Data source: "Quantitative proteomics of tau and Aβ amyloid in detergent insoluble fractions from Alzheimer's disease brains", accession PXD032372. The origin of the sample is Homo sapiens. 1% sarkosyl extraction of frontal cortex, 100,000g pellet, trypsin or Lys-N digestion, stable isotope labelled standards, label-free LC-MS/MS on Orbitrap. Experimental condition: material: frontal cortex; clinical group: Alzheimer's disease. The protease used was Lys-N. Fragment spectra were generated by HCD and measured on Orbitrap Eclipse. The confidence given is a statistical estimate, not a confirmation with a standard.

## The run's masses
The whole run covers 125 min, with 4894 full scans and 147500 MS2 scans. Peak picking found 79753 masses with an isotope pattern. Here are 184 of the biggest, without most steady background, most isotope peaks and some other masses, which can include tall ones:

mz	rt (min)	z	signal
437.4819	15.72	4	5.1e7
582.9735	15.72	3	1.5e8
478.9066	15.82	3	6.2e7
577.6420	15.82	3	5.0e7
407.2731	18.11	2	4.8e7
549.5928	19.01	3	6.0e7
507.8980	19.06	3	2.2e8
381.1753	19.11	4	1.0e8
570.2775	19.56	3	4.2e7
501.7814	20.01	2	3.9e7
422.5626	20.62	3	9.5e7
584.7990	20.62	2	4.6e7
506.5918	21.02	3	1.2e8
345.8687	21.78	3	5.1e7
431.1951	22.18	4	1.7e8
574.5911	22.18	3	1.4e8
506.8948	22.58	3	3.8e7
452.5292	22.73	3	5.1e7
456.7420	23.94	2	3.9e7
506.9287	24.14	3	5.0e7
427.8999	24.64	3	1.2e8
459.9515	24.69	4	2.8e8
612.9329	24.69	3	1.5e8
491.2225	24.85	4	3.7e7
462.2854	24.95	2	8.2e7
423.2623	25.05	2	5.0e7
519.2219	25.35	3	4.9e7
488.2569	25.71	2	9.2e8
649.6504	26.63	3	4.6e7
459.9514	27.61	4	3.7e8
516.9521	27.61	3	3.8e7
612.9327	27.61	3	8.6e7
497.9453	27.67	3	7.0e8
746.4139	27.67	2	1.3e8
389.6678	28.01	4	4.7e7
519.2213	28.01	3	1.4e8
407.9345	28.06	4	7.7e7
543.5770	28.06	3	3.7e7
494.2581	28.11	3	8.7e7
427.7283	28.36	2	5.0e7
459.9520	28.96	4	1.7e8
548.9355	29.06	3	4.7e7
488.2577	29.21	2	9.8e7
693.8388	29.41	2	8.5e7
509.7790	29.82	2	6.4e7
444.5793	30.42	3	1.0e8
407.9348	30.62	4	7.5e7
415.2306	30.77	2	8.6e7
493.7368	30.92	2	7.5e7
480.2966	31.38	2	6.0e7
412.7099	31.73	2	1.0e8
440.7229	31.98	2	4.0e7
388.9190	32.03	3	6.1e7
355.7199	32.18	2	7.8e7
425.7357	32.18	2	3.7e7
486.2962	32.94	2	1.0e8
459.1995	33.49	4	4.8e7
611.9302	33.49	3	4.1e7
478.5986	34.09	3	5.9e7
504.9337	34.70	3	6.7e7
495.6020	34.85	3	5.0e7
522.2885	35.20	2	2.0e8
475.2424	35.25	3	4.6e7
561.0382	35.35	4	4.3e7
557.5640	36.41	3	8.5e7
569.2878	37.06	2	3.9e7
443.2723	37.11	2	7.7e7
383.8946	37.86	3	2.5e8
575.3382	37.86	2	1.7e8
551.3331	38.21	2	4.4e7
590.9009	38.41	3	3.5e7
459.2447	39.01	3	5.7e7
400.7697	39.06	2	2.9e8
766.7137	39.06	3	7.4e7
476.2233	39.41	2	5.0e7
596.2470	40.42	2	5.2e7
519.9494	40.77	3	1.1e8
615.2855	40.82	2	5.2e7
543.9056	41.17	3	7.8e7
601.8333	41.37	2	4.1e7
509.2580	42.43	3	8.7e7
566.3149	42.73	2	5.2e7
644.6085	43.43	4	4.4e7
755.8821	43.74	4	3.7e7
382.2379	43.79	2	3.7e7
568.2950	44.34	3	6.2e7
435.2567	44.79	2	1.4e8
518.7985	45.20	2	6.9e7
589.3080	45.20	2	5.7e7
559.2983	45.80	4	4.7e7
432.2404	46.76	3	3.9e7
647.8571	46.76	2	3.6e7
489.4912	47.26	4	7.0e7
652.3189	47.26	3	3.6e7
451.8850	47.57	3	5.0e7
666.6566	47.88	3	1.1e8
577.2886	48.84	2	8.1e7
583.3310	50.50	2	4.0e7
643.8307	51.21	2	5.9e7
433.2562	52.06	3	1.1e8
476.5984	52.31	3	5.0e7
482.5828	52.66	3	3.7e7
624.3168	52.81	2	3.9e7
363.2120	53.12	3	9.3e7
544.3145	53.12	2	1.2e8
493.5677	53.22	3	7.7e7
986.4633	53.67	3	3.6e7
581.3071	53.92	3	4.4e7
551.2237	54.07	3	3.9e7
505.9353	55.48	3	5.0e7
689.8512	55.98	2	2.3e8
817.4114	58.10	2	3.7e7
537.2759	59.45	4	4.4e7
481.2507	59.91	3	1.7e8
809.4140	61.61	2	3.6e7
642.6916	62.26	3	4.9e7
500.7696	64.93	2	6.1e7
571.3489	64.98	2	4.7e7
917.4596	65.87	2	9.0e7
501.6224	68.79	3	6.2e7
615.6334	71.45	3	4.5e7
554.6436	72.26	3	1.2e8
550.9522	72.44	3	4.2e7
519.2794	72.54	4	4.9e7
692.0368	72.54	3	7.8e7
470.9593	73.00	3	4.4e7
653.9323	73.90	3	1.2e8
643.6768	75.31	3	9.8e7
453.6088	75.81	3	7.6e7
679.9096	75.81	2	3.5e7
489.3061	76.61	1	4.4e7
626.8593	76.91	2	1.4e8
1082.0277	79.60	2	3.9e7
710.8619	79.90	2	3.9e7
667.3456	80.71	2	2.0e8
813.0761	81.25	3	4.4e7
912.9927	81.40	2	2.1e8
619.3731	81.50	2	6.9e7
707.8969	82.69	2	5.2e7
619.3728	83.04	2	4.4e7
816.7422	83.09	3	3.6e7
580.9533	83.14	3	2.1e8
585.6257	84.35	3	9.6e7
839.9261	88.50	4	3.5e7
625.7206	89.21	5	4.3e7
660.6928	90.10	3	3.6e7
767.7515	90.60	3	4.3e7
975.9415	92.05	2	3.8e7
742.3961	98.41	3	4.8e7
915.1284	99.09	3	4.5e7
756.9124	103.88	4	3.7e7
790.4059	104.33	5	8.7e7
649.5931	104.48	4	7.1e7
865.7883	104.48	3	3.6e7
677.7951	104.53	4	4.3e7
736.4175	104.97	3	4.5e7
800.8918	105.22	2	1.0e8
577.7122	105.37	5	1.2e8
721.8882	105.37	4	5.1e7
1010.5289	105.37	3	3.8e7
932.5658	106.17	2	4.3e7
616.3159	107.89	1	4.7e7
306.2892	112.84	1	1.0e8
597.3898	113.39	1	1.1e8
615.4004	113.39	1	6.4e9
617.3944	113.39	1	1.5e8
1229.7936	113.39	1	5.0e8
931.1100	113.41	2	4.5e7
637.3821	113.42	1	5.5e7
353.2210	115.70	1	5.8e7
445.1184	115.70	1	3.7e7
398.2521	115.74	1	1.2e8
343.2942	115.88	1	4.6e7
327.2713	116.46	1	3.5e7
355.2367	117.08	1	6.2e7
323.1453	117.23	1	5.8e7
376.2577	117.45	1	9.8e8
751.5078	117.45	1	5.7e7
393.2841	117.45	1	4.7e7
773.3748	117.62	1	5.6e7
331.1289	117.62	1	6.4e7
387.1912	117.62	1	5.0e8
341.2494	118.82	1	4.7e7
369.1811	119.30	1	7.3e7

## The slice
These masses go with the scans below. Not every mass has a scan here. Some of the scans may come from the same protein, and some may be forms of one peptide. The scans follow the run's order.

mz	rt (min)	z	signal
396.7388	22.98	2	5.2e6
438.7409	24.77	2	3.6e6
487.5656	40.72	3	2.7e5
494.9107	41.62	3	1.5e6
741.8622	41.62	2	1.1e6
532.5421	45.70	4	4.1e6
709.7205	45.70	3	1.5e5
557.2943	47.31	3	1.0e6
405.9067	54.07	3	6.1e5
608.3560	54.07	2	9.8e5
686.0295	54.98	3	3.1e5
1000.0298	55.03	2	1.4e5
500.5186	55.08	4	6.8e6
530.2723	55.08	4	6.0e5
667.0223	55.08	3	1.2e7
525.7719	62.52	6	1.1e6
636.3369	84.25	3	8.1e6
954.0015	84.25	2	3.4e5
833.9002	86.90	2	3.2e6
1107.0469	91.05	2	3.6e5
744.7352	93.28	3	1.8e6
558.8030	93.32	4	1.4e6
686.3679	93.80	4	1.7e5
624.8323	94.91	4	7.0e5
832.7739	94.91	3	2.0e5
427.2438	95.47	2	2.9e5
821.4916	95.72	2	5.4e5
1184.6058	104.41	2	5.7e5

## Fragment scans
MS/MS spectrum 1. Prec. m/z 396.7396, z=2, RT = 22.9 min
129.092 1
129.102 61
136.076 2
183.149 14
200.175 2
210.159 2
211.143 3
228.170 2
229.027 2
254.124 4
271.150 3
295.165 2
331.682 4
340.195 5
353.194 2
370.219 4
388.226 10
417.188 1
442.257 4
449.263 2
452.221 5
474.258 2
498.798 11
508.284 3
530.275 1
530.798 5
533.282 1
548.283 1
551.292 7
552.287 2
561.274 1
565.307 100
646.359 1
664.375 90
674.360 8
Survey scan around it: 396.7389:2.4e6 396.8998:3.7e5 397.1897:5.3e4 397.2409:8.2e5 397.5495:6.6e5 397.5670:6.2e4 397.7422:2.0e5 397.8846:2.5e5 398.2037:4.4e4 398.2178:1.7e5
Assigned peaks: 565.307 is y5, 664.375 is y6, 388.226 is parent-NH3(2+), 370.219 is internal-VGGR, 211.143 is b2-NH3, 271.150 is internal-GGR, 508.284 is y4, 200.175 is a2, 210.159 is b2-H2O, 228.170 is b2, 136.076 is Imm-Y, 295.165 is y2, 548.283 is y5-NH3
Best match: KVGGRYL - 0.95

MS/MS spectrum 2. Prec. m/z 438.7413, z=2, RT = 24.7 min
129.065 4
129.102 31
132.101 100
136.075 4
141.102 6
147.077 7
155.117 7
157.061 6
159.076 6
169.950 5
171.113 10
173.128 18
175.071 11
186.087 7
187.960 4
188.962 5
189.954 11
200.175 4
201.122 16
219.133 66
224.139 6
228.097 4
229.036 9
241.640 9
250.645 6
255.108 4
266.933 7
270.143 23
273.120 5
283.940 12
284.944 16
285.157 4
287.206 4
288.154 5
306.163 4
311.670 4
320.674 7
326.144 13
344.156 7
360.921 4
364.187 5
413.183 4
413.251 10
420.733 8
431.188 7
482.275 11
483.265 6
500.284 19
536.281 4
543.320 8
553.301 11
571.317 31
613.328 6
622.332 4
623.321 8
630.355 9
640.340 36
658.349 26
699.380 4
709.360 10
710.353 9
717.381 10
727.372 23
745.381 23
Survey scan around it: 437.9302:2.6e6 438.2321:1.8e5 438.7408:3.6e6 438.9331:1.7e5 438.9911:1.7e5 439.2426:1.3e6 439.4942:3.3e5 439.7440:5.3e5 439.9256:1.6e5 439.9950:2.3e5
Assigned peaks: 132.101 is y1, 219.133 is y2, 640.340 is b7-H2O, 571.317 is b6, 658.349 is b7, 745.381 is b8, 727.372 is b8-H2O, 500.284 is b5, 201.122 is y2-H2O, 482.275 is b5-H2O, 175.071 is internal-SS, 553.301 is b6-H2O, 717.381 is a8, 413.251 is b4, 241.640 is b5-H2O(2+), 630.355 is a7, 543.320 is a6, 186.087 is internal-NA, 344.156 is internal-NASA, 320.674 is b7-H2O(2+), 147.077 is internal-SS-CO, 250.645 is b5(2+), 157.061 is internal-SS-H2O, 159.076 is internal-AS, 273.120 is internal-NAS, 364.187 is b8-H2O(2+), 288.154 is y3-H2O, 285.157 is internal-VNA, 255.108 is internal-NAS-H2O, 200.175 is a2, 306.163 is y3
Best match: KVNASASSL - 0.98

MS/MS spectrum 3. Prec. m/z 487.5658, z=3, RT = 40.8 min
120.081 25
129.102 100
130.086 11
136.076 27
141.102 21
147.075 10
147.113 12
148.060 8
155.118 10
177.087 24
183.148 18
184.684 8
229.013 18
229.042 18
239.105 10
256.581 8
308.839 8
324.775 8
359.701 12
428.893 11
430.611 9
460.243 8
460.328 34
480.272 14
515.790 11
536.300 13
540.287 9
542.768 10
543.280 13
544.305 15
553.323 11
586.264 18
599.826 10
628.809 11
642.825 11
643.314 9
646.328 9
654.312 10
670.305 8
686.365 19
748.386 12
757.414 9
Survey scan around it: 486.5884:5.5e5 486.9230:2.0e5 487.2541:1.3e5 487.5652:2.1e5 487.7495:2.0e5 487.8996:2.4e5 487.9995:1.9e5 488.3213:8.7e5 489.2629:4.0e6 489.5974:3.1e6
Assigned peaks: none made
Best match: unknown

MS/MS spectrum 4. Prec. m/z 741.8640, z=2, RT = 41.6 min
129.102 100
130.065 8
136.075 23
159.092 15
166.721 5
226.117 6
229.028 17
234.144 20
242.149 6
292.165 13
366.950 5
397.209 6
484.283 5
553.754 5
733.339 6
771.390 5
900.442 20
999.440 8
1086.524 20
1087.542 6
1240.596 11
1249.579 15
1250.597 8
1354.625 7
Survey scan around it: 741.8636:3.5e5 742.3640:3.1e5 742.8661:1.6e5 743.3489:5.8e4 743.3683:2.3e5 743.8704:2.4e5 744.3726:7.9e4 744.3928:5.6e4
Assigned peaks: 136.075 is Imm-Y, 234.144 is y2, 1086.524 is b9, 900.442 is b8, 159.092 is Imm-W, 1249.579 is b10, 292.165 is internal-YK, 1240.596 is y10, 999.440 is y8, 1354.625 is y11, 226.117 is b2-NH3, 397.209 is y3, 733.339 is parent-NH3(2+), 242.149 is internal-LQ, 771.390 is b7, 484.283 is b4
Best match: KNLQSAEEWYKS - 0.99

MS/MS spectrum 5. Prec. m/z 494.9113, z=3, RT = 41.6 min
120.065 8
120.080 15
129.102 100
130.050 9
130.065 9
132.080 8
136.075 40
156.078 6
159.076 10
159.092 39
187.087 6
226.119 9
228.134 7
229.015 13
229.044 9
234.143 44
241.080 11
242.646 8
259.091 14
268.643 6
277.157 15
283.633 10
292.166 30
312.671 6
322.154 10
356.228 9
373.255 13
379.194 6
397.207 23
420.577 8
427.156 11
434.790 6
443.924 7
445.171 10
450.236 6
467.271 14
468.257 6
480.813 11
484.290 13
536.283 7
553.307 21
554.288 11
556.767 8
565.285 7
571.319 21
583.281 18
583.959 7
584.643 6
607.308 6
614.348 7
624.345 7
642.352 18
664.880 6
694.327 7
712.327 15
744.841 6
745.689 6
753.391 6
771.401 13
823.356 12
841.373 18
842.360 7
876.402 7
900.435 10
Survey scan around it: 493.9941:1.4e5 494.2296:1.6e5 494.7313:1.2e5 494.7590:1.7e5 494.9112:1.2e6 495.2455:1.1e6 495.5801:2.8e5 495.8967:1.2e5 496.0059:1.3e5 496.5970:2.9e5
Same neutral mass as scan 4, in a different charge state and at about the same time. Shared peaks include that scan's b4, b7, b8, y2 and y3.
Assigned peaks: 234.143 is y2, 136.075 is Imm-Y, 159.092 is Imm-W, 292.166 is internal-YK, 397.207 is y3, 553.307 is b5-H2O, 571.319 is b5, 583.281 is y4, 642.352 is b6, 841.373 is y6, 712.327 is y5, 277.157 is b5-H2O(2+), 259.091 is internal-EE, 484.290 is b4, 771.401 is b7, 823.356 is y6-H2O, 241.080 is internal-EE-H2O, 554.288 is b5-NH3, 427.156 is internal-EEW-H2O, 445.171 is internal-EEW, 283.633 is y4-NH3(2+), 159.076 is internal-SA, 900.435 is b8, 356.228 is b3, 226.119 is b2-NH3, 242.646 is b4(2+), 228.134 is internal-NL, 624.345 is b6-H2O, 694.327 is y5-H2O, 753.391 is b7-H2O, 379.194 is y3-H2O, 312.671 is b6-H2O(2+)
Best match: KNLQSAEEWYKS - 0.99

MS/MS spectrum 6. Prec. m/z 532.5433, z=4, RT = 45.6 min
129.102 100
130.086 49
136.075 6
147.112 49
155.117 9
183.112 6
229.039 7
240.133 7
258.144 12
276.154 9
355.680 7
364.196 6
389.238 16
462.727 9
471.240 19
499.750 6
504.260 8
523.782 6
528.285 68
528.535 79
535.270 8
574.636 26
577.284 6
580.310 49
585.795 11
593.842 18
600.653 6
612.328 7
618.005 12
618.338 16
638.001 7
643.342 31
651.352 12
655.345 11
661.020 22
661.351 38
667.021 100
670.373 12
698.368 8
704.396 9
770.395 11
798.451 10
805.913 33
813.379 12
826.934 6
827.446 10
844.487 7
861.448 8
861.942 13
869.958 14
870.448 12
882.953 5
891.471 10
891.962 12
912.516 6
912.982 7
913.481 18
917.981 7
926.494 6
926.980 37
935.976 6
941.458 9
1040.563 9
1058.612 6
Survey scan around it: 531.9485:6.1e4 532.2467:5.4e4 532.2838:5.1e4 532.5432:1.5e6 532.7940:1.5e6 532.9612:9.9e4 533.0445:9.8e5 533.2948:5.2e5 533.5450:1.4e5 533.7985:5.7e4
Assigned peaks: 129.102 is y1-H2O, 667.021 is y18(3+), 528.535 is parent-NH3(4+) 13C, 528.285 is parent-NH3(4+), 147.112 is y1, 580.310 is b16(3+), 130.086 is y1-NH3, 661.351 is b18(3+) 13C, 643.342 is y17(3+), 661.020 is b18(3+), 471.240 is b8(2+), 593.842 is y11(2+), 389.238 is y3, 618.338 is b17(3+) 13C, 869.958 is b16(2+), 861.942 is b16-NH3(2+) 13C, 618.005 is b17(3+), 651.352 is y12(2+), 891.962 is y16-NH3(2+), 258.144 is y2-H2O, 585.795 is b11(2+), 891.471 is y16-H2O(2+), 827.446 is y7-NH3, 462.727 is b8-NH3(2+), 276.154 is y2, 504.260 is y4, 861.448 is b16-NH3(2+), 535.270 is b10(2+), 355.680 is b6-NH3(2+), 844.487 is y7, 917.981 is b17-NH3(2+), 364.196 is b6(2+), 1058.612 is y9, 926.494 is b17(2+), 577.284 is b11-NH3(2+), 499.750 is b9(2+), 183.112 is b2-NH3, 600.653 is y16(3+)
Best match: KAQQRDVDGATLARLDLEK - 0.99

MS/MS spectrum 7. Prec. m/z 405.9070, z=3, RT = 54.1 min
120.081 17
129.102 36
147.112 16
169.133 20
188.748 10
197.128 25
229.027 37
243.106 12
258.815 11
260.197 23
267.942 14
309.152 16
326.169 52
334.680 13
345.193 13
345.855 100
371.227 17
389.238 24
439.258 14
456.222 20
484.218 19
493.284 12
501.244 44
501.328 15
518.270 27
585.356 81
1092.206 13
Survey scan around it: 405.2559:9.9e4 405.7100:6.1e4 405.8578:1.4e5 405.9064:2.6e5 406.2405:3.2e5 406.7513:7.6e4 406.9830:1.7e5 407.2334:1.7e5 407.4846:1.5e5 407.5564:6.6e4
Assigned peaks: 585.356 is y5, 326.169 is internal-PVE, 501.244 is b4-NH3, 129.102 is y1-H2O, 518.270 is b4, 389.238 is y3, 260.197 is y2, 120.081 is Imm-F, 371.227 is y3-H2O, 147.112 is y1
Best match: KFNQLPVELK - 0.99

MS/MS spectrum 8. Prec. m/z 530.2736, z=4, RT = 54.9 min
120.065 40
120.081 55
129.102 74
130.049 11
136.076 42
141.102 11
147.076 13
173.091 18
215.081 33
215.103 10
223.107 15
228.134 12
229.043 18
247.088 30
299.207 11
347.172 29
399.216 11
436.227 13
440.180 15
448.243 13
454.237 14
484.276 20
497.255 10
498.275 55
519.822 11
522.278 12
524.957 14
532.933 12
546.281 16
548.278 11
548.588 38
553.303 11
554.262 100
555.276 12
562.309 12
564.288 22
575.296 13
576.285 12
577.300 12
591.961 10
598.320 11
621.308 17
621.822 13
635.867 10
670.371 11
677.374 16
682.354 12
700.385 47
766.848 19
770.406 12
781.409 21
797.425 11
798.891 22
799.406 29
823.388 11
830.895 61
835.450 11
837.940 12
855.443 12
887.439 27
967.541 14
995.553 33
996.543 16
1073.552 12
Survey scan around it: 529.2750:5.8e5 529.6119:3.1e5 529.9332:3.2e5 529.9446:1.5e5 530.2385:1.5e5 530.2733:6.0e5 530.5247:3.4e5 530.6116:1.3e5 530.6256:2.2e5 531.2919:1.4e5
Assigned peaks: 554.262 is b13(3+), 830.895 is b13(2+), 136.076 is Imm-Y, 887.439 is b14(2+), 173.091 is b3(2+), 575.296 is y9(2+), 215.103 is y2-NH3, 591.961 is b14(3+)
Best match: KSEM(+15.99)ARHLREYQDLLNV - 0.90

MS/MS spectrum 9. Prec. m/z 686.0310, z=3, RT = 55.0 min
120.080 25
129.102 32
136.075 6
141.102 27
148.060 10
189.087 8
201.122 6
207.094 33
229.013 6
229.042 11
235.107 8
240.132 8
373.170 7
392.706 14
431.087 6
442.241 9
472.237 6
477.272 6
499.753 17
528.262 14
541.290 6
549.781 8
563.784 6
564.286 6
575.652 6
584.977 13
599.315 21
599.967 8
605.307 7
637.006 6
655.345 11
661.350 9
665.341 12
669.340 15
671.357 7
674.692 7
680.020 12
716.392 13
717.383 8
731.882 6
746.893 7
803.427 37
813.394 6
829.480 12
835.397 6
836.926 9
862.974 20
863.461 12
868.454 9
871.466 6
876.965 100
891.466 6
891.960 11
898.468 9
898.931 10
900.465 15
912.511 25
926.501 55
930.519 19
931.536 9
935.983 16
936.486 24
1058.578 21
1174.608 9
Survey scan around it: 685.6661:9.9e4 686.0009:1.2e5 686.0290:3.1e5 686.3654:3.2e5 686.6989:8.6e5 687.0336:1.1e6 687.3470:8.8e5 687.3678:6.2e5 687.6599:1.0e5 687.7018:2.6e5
Assigned peaks: 912.511 is y8-H2O, 120.080 is b2-H2O(2+), 936.486 is y17(2+) 13C, 1058.578 is y10, 930.519 is y8, 499.753 is b8(2+), 935.983 is y17(2+), 900.465 is y16(2+), 528.262 is b9(2+), 392.706 is b6(2+), 716.392 is y6, 680.020 is parent-H2O(3+), 829.480 is y7, 891.960 is y16-NH3(2+), 148.060 is y1, 898.468 is b16(2+), 442.241 is b7(2+), 240.132 is b2-NH3, 605.307 is b11-H2O(2+), 564.286 is b10(2+) 13C, 891.466 is y16-H2O(2+), 563.784 is b10(2+)
Best match: (+57.02)-KAQQRDVDGATLARLDLE - 0.70 or K(+57.02)AQQRDVDGATLARLDLE - 0.20
The peaks do not settle the modification site.

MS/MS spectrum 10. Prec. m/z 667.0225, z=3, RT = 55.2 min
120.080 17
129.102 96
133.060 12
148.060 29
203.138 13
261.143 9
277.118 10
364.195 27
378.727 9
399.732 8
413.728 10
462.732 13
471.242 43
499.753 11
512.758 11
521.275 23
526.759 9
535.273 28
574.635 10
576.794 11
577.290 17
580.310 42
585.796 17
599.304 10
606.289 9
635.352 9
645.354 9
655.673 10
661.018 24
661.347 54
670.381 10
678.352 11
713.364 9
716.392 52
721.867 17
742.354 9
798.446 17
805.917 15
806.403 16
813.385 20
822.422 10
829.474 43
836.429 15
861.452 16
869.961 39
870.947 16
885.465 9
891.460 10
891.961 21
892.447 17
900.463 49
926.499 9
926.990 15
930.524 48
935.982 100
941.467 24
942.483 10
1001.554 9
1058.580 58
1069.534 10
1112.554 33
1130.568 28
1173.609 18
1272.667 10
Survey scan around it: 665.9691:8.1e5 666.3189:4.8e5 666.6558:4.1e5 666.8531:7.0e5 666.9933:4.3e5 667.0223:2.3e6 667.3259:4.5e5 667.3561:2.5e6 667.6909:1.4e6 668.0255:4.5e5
Relative to scan 6, the neutral mass is about 128.10 Da lighter. Recurring here: scan 6's b6(2+), b8(2+), b9(2+), b10(2+), b11(2+), b16(2+) and b17(2+). Moved by the same mass: that scan's y2 to 148.060 (y1 here), y3 to 261.143 (y2 here), y7 to 716.392 (y6 here), y9 to 930.524 (y8 here).
Assigned peaks: 935.982 is y17(2+), 1058.580 is y10, 661.347 is parent-NH3(3+), 716.392 is y6, 900.463 is y16(2+), 930.524 is y8, 471.242 is b8(2+), 829.474 is y7, 869.961 is b16(2+), 148.060 is y1, 535.273 is b10(2+), 364.195 is b6(2+), 941.467 is b8, 661.018 is parent-H2O(3+), 521.275 is y10-NH3(2+), 891.961 is y16-H2O(2+) 13C, 1173.609 is y11, 585.796 is b11(2+), 861.452 is b16-NH3(2+), 836.429 is y15(2+), 462.732 is b8-NH3(2+), 499.753 is b9(2+), 576.794 is b11-H2O(2+), 891.460 is y16-H2O(2+), 1069.534 is b10, 413.728 is b7(2+), 1272.667 is y12, 645.354 is y5, 926.499 is b17(2+), 261.143 is y2, 1001.554 is y9, 526.759 is b10-NH3(2+)
Best match: KAQQRDVDGATLARLDLE - 0.99

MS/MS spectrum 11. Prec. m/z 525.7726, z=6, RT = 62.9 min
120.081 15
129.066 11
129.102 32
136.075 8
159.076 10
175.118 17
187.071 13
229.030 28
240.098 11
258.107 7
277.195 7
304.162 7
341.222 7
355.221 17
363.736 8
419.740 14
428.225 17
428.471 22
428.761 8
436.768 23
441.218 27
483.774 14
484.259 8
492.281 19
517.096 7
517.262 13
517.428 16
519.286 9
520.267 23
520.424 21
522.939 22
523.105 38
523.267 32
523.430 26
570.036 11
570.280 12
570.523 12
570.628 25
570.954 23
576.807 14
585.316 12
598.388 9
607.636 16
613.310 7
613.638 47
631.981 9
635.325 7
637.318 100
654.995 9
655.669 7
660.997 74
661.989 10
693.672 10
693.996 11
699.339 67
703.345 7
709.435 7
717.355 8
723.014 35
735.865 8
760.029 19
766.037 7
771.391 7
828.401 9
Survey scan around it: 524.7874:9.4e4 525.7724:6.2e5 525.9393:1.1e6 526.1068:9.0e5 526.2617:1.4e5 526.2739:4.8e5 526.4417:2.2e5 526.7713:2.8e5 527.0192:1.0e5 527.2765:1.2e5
Assigned peaks: 637.318 is y16(3+), 660.997 is y17(3+), 699.339 is y18(3+), 613.638 is y15(3+), 523.105 is parent-NH3(6+) 13C, 723.014 is y19(3+), 523.267 is parent-NH3(6+) 13C2, 441.218 is y3, 523.430 is parent-NH3(6+) 13C3, 570.628 is y14(3+), 522.939 is parent-NH3(6+), 492.281 is b8(2+), 175.118 is y1, 355.221 is b6-NH3(2+), 483.774 is b8-NH3(2+), 419.740 is b7-NH3(2+), 576.807 is b10-NH3(2+), 187.071 is internal-AD, 585.316 is b10(2+), 240.098 is internal-QE-H2O, 129.066 is internal-AG, 159.076 is internal-GT, 519.286 is b9-NH3(2+), 363.736 is b6(2+), 709.435 is b6-NH3, 304.162 is y2, 258.107 is internal-QE
Best match: KIRSLQEQADAAEERAGTLQRELDHER - 0.90

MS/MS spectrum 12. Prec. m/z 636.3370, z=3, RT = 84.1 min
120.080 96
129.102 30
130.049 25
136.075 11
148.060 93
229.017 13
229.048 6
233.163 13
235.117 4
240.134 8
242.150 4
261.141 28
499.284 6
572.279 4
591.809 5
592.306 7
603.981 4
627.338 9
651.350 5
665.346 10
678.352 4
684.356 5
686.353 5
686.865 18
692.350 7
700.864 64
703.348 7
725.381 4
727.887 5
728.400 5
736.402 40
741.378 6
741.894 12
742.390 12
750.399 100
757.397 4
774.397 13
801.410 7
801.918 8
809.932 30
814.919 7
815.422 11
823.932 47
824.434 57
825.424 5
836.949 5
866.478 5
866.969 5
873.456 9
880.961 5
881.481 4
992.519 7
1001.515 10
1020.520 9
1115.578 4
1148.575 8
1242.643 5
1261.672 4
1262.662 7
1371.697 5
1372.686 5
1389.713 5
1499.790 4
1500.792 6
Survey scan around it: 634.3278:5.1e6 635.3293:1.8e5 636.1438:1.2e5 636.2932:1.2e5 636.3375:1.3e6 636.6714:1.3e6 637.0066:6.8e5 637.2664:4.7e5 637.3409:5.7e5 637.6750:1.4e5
Assigned peaks: 750.399 is b13(2+), 120.080 is Imm-F, 148.060 is y1, 700.864 is b12(2+), 824.434 is b14(2+) 13C, 823.932 is b14(2+), 261.141 is y2, 130.049 is y1-H2O, 742.390 is b13-NH3(2+) 13C, 741.894 is b13-NH3(2+), 815.422 is b14-NH3(2+), 665.346 is b11(2+), 627.338 is b5, 240.134 is b2-H2O, 1262.662 is y11-H2O, 692.350 is b12-NH3(2+), 592.306 is b10(2+) 13C, 814.919 is b14-H2O(2+), 1500.792 is b13 13C, 499.284 is b4, 684.356 is b6, 880.961 is y15-H2O(2+), 591.809 is b10(2+), 825.424 is y14(2+), 725.381 is y6, 881.481 is y7, 1499.790 is b13, 242.150 is internal-QL
Best match: KEQLQGLNDRFAVFIE - 0.99

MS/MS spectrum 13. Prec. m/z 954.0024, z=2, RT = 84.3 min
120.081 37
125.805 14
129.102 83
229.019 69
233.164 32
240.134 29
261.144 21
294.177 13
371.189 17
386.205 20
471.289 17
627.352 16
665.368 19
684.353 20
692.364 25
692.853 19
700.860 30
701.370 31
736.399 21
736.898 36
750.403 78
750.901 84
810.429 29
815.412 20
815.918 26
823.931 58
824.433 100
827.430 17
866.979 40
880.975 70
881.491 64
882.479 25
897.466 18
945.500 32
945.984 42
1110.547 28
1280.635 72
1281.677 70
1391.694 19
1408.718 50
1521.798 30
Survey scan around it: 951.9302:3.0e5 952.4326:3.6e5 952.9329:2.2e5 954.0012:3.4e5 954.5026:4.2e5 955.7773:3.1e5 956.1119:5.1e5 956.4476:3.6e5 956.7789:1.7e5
The same neutral mass as scan 12, in a different charge state and at about the same time. Recurring here: scan 12's b5, b12(2+), b13(2+), b14(2+), y2 and y7.
Assigned peaks: 824.433 is b14(2+) 13C, 750.901 is b13(2+) 13C, 750.403 is b13(2+), 881.491 is y7, 823.931 is b14(2+), 1408.718 is y12, 120.081 is Imm-F, 945.500 is parent-NH3(2+), 700.860 is b12(2+), 1521.798 is y13, 240.134 is b2-H2O, 1110.547 is y9, 815.918 is b14-NH3(2+) 13C, 692.364 is b12-NH3(2+), 261.144 is y2, 386.205 is b3, 815.412 is b14-NH3(2+), 1391.694 is y12-NH3, 371.189 is internal-EQL, 627.352 is b5
Best match: KEQLQGLNDRFAVFIE - 0.99

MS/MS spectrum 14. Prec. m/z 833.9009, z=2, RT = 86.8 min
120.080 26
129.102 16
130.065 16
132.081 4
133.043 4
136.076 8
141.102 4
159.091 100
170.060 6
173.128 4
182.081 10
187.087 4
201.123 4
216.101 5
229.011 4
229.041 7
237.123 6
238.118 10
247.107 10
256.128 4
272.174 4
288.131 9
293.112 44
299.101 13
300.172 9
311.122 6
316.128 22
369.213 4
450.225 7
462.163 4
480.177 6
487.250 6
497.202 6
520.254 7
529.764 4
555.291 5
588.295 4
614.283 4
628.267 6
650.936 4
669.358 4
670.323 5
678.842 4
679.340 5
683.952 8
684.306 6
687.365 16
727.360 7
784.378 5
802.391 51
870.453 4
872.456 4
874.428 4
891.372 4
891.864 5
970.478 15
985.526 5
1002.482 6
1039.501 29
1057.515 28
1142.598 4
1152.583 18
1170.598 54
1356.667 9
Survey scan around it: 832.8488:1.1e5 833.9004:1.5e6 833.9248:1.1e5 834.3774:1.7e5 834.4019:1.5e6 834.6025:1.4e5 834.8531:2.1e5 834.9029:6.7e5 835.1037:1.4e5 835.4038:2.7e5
Assigned peaks: 159.091 is Imm-W, 1170.598 is b12, 802.391 is b8, 293.112 is y2-H2O, 1039.501 is b11-H2O, 1057.515 is b11, 316.128 is internal-WE, 1152.583 is b12-H2O, 687.365 is b7, 970.478 is b10, 182.081 is y1, 238.118 is internal-PAS-H2O, 1356.667 is b13, 288.131 is internal-WE-CO, 300.172 is internal-LW, 136.076 is Imm-Y, 520.254 is b11-H2O(2+), 450.225 is b9(2+), 311.122 is y2, 497.202 is y3, 487.250 is b5, 555.291 is internal-PASLW, 679.340 is b13(2+) 13C, 784.378 is b8-H2O, 670.323 is b13-NH3(2+), 256.128 is internal-PAS, 678.842 is b13(2+), 1142.598 is a12, 588.295 is b6, 669.358 is b7-H2O, 201.123 is internal-TV, 272.174 is internal-LW-CO, 369.213 is internal-PASL, 173.128 is internal-TV-CO
Best match: KASAETVDPASLWEY - 0.99

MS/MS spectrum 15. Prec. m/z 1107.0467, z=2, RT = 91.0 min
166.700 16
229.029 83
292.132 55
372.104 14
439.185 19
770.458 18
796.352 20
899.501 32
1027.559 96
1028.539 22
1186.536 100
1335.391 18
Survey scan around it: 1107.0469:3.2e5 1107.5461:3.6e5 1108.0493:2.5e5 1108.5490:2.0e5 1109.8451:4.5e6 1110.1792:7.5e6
Assigned peaks: 1186.536 is y12, 1027.559 is b8, 292.132 is y2, 899.501 is b7, 439.185 is internal-PPDE, 770.458 is b6
Best match: KQIWTLEQPPDEAGSAAVC(+57.02)L - 0.60

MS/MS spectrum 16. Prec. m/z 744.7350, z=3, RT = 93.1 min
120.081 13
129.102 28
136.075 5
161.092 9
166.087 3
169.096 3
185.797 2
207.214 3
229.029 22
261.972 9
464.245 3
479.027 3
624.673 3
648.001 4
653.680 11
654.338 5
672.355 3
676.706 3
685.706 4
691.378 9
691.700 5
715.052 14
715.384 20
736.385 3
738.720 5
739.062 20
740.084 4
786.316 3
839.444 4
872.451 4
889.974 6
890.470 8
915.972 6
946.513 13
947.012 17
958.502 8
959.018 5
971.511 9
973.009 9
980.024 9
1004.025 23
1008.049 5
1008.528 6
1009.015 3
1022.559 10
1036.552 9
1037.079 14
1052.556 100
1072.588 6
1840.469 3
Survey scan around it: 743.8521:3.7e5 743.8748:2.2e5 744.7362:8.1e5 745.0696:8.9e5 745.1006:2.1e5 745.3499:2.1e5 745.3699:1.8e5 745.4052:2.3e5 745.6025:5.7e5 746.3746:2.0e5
Assigned peaks: 1052.556 is y19(2+), 1004.025 is y18(2+), 739.062 is parent-NH3(3+), 947.012 is y17(2+) 13C, 946.513 is y17(2+), 971.511 is b17-NH3(2+), 980.024 is b17(2+), 1036.552 is b18(2+), 161.092 is y2, 890.470 is y16(2+) 13C, 889.974 is y16(2+), 136.075 is Imm-Y, 839.444 is y15(2+)
Best match: KPDLTSALREIRAQYESLAA - 0.90

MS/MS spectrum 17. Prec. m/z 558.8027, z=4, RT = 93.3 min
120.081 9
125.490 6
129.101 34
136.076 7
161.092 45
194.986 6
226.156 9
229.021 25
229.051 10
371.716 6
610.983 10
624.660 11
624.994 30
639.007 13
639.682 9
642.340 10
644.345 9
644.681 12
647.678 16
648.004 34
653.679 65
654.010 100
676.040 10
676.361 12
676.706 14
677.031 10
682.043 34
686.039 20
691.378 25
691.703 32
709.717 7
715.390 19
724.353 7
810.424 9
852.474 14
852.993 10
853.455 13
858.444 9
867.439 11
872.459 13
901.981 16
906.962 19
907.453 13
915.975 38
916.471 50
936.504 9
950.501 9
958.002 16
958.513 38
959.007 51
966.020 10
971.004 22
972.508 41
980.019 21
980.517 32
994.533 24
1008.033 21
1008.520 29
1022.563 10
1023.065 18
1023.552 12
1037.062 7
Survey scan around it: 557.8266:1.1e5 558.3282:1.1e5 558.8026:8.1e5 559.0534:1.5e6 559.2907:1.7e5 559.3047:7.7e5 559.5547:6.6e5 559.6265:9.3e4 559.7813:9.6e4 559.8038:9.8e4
Assigned peaks: 654.010 is b17(3+) 13C, 653.679 is b17(3+), 161.092 is y2, 980.517 is b17(2+) 13C, 1008.520 is y9, 691.378 is b18(3+), 971.004 is b17-H2O(2+), 980.019 is b17(2+), 624.660 is b16(3+), 642.340 is b6, 226.156 is b2, 936.504 is b16(2+), 136.076 is Imm-Y
Best match: KPDLTSALREIRAQYESLAA - 0.90

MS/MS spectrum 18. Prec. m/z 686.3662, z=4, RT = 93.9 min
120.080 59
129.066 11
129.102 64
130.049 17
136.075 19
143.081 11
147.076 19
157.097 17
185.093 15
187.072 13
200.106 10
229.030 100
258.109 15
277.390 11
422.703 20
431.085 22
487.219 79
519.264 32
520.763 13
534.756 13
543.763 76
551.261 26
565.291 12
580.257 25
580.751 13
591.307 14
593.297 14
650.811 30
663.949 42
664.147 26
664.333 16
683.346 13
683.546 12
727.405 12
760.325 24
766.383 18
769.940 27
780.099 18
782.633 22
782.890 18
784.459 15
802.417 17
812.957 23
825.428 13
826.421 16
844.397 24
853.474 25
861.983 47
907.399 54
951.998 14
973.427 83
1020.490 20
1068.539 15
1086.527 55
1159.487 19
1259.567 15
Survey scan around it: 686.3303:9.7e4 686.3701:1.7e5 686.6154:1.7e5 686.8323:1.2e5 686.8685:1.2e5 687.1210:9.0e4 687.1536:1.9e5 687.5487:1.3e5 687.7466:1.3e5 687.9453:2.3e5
Assigned peaks: 120.080 is Imm-F, 907.399 is b8, 861.983 is y15(2+), 769.940 is y13(2+), 853.474 is y15-NH3(2+), 760.325 is b7, 1020.490 is b9, 147.076 is y1, 130.049 is y1-NH3, 258.109 is y2-H2O, 129.066 is y1-H2O
Best match: KEGC(+57.02)EVGFIPSPVKLDSLRLLQEQ - 0.60

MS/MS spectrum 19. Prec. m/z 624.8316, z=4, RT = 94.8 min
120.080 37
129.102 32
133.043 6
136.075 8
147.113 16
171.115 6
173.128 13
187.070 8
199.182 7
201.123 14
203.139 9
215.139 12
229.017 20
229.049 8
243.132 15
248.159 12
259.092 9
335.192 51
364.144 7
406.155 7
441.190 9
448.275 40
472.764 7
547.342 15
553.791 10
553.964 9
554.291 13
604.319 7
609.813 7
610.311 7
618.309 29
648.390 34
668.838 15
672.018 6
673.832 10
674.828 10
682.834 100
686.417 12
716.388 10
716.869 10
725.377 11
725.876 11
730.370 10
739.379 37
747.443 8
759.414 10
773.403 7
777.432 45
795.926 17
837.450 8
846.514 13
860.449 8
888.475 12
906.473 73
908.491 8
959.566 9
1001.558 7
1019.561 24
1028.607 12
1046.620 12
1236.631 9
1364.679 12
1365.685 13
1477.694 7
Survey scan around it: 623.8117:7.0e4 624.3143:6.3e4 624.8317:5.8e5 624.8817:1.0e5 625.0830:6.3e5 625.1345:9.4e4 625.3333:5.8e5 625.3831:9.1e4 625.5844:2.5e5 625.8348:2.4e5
Assigned peaks: 682.834 is b12(2+), 906.473 is y8, 335.192 is y3, 777.432 is y7, 448.275 is y4, 739.379 is b13(2+), 120.080 is Imm-F, 648.390 is y6, 129.102 is b2(2+), 618.309 is b11(2+), 1019.561 is y9, 795.926 is b14(2+), 147.113 is y1, 547.342 is y5, 243.132 is internal-EI, 201.123 is internal-TV, 554.291 is b10(2+) 13C, 1365.685 is b12 13C, 173.128 is internal-TV-CO, 248.159 is y2, 686.417 is b6, 888.475 is y8-H2O, 1364.679 is b12, 215.139 is internal-EI-CO, 730.370 is b13-H2O(2+), 553.791 is b10(2+), 673.832 is b12-H2O(2+), 759.414 is y7-H2O, 259.092 is internal-EE, 860.449 is b15(2+), 187.070 is internal-GE, 1001.558 is y9-H2O, 171.115 is b3-NH3(2+)
Best match: KKTSQIGESFEEILEETVISTK - 0.99

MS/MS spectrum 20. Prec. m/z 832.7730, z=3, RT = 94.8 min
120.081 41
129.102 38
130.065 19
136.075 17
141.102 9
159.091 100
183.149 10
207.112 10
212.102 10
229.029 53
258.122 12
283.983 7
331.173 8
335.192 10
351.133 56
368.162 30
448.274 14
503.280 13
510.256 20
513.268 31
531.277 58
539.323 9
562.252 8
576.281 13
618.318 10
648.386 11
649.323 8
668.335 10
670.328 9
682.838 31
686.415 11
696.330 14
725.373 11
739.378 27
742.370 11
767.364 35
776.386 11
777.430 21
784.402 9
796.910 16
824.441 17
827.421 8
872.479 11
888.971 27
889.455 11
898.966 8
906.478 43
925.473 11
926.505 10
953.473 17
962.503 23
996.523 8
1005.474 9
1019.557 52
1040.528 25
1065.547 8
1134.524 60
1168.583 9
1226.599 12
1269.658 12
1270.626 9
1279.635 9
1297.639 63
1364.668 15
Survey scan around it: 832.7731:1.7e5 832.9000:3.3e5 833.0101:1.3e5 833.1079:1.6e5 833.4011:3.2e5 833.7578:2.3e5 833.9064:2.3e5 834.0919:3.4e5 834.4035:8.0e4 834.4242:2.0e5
The same neutral mass as scan 19, in a different charge state and at about the same time. Recurring here: scan 19's b12(2+), b13(2+), y3, y4, y6, y7, y8 and y9.
Assigned peaks: 1019.557 is y9, 906.478 is y8, 120.081 is Imm-F, 129.102 is b2(2+), 682.838 is b12(2+), 739.378 is b13(2+), 962.503 is y17(2+), 777.430 is y7, 953.473 is y17-H2O(2+), 1364.668 is b12, 448.274 is y4, 889.455 is y8-NH3, 648.386 is y6, 686.415 is b6, 872.479 is b8, 618.318 is b11(2+), 335.192 is y3
Best match: KKTSQIGESFEEILEETVISTK - 0.99
Another precursor seems to contribute: KSESVPPVTDWAWY (2+, m/z 832.90): 368.162 is y2, 531.277 is b5, 1040.528 is b10, 1134.524 is y9, 1226.599 is b11, 1297.639 is b12

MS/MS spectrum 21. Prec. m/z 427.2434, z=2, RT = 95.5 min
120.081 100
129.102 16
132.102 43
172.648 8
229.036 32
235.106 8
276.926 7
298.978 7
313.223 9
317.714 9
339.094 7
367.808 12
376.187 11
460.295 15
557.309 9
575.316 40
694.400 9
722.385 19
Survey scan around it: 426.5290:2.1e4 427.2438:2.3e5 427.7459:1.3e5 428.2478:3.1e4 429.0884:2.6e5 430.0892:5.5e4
Assigned peaks: 120.081 is Imm-F, 132.102 is y1, 575.316 is b5, 722.385 is b6, 460.295 is b4, 376.187 is y3-H2O, 557.309 is b5-H2O, 313.223 is b3
Best match: KALFDFL - 0.80

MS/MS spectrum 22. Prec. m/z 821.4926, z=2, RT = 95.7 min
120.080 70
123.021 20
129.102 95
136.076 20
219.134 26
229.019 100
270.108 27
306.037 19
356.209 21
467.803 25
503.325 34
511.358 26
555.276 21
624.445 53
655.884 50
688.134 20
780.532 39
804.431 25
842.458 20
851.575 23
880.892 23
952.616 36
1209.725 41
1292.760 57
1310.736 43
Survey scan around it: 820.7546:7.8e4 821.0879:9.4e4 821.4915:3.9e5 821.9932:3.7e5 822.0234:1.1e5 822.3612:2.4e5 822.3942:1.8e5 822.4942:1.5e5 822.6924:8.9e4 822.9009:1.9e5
Assigned peaks: 1292.760 is b14-H2O, 624.445 is b6, 655.884 is b14(2+), 1209.725 is b13, 780.532 is b8, 952.616 is b10, 503.325 is b11-H2O(2+), 219.134 is y2, 511.358 is b5, 467.803 is b10-H2O(2+), 851.575 is b9
Best match: KVVALIGVATAADTLVT - 0.99

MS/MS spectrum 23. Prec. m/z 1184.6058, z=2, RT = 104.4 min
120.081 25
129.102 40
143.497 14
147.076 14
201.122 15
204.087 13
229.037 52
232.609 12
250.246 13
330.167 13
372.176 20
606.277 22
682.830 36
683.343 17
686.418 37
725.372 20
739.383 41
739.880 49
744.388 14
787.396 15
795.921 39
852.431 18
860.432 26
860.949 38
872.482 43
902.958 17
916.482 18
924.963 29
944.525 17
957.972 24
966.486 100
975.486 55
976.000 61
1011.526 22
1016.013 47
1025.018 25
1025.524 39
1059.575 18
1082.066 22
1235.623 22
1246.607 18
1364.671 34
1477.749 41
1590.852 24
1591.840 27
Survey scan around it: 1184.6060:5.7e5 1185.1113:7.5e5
Relative to scan 20, this peptide measures about 128.10 Da lighter. The peaks in common include scan 20's b6, b8, b12 and b13(2+).
Assigned peaks: 966.486 is b17-H2O(2+), 975.486 is b17(2+), 739.880 is b13(2+) 13C, 1016.013 is b18-H2O(2+), 872.482 is b8, 1477.749 is b13, 739.383 is b13(2+), 1025.524 is b18(2+) 13C, 795.921 is b14(2+), 686.418 is b6, 1364.671 is b12, 924.963 is b16(2+), 1025.018 is b18(2+), 120.081 is Imm-F, 1235.623 is b11, 372.176 is internal-EEI, 201.122 is internal-TV, 330.167 is internal-ETV
Best match: KKTSQIGESFEEILEETVIST - 0.99

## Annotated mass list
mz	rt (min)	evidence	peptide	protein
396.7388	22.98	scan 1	KVGGRYL	FSCN1
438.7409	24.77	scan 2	KVNASASSL	FSCN1
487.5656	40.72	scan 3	unassigned	-
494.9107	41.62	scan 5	KNLQSAEEWYKS	INA
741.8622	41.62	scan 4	KNLQSAEEWYKS	INA
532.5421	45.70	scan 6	KAQQRDVDGATLARLDLEK	INA
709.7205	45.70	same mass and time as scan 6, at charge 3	KAQQRDVDGATLARLDLEK	INA
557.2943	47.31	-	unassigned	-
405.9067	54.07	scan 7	KFNQLPVELK	ABHD10
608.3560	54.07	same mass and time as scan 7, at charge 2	KFNQLPVELK	ABHD10
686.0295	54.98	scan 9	(+57.02)-KAQQRDVDGATLARLDLE (site uncertain)	INA
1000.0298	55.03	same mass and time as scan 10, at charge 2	KAQQRDVDGATLARLDLE	INA
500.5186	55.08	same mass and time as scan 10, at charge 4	KAQQRDVDGATLARLDLE	INA
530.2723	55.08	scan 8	KSEM(+15.99)ARHLREYQDLLNV	INA
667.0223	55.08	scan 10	KAQQRDVDGATLARLDLE	INA
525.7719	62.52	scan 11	KIRSLQEQADAAEERAGTLQRELDHER	TPM1
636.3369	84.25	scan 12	KEQLQGLNDRFAVFIE	INA
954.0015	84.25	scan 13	KEQLQGLNDRFAVFIE	INA
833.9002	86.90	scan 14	KASAETVDPASLWEY	FSCN1
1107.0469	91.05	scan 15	KQIWTLEQPPDEAGSAAVC(+57.02)L (uncertain)	FSCN1, if the peptide is right
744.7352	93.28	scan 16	KPDLTSALREIRAQYESLAA	INA
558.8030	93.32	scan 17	KPDLTSALREIRAQYESLAA	INA
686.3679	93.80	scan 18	KEGC(+57.02)EVGFIPSPVKLDSLRLLQEQ (uncertain)	CACNB1, if the peptide is right
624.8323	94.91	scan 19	KKTSQIGESFEEILEETVISTK	INA
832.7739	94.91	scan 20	KKTSQIGESFEEILEETVISTK	INA
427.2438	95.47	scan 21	KALFDFL (uncertain)	CACNB1 (or a close relative), if the peptide is right
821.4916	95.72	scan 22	KVVALIGVATAADTLVT	ABHD10
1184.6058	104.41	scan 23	KKTSQIGESFEEILEETVIST	INA

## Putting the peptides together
- Scans 1, 2 and 14: 3 peptides of Fascin (FSCN1, Q16658). These scans cover residues 32-40, 464-470 and 479-493 of its 493 residues. Scan 15 may belong here too.
- Scans 4, 5, 6, 8, 9, 10, 12, 13, 16, 17, 19, 20 and 23: 8 peptides of Alpha-internexin (INA, Q16352). These scans cover residues 95-110, 197-215, 258-289, 369-385 and 461-482 of its 499 residues.
- Scans 7 and 22: 2 peptides of Palmitoyl-protein thioesterase ABHD10, mitochondrial (ABHD10, Q9NUJ1). These scans cover residues 168-194 of its 306 residues.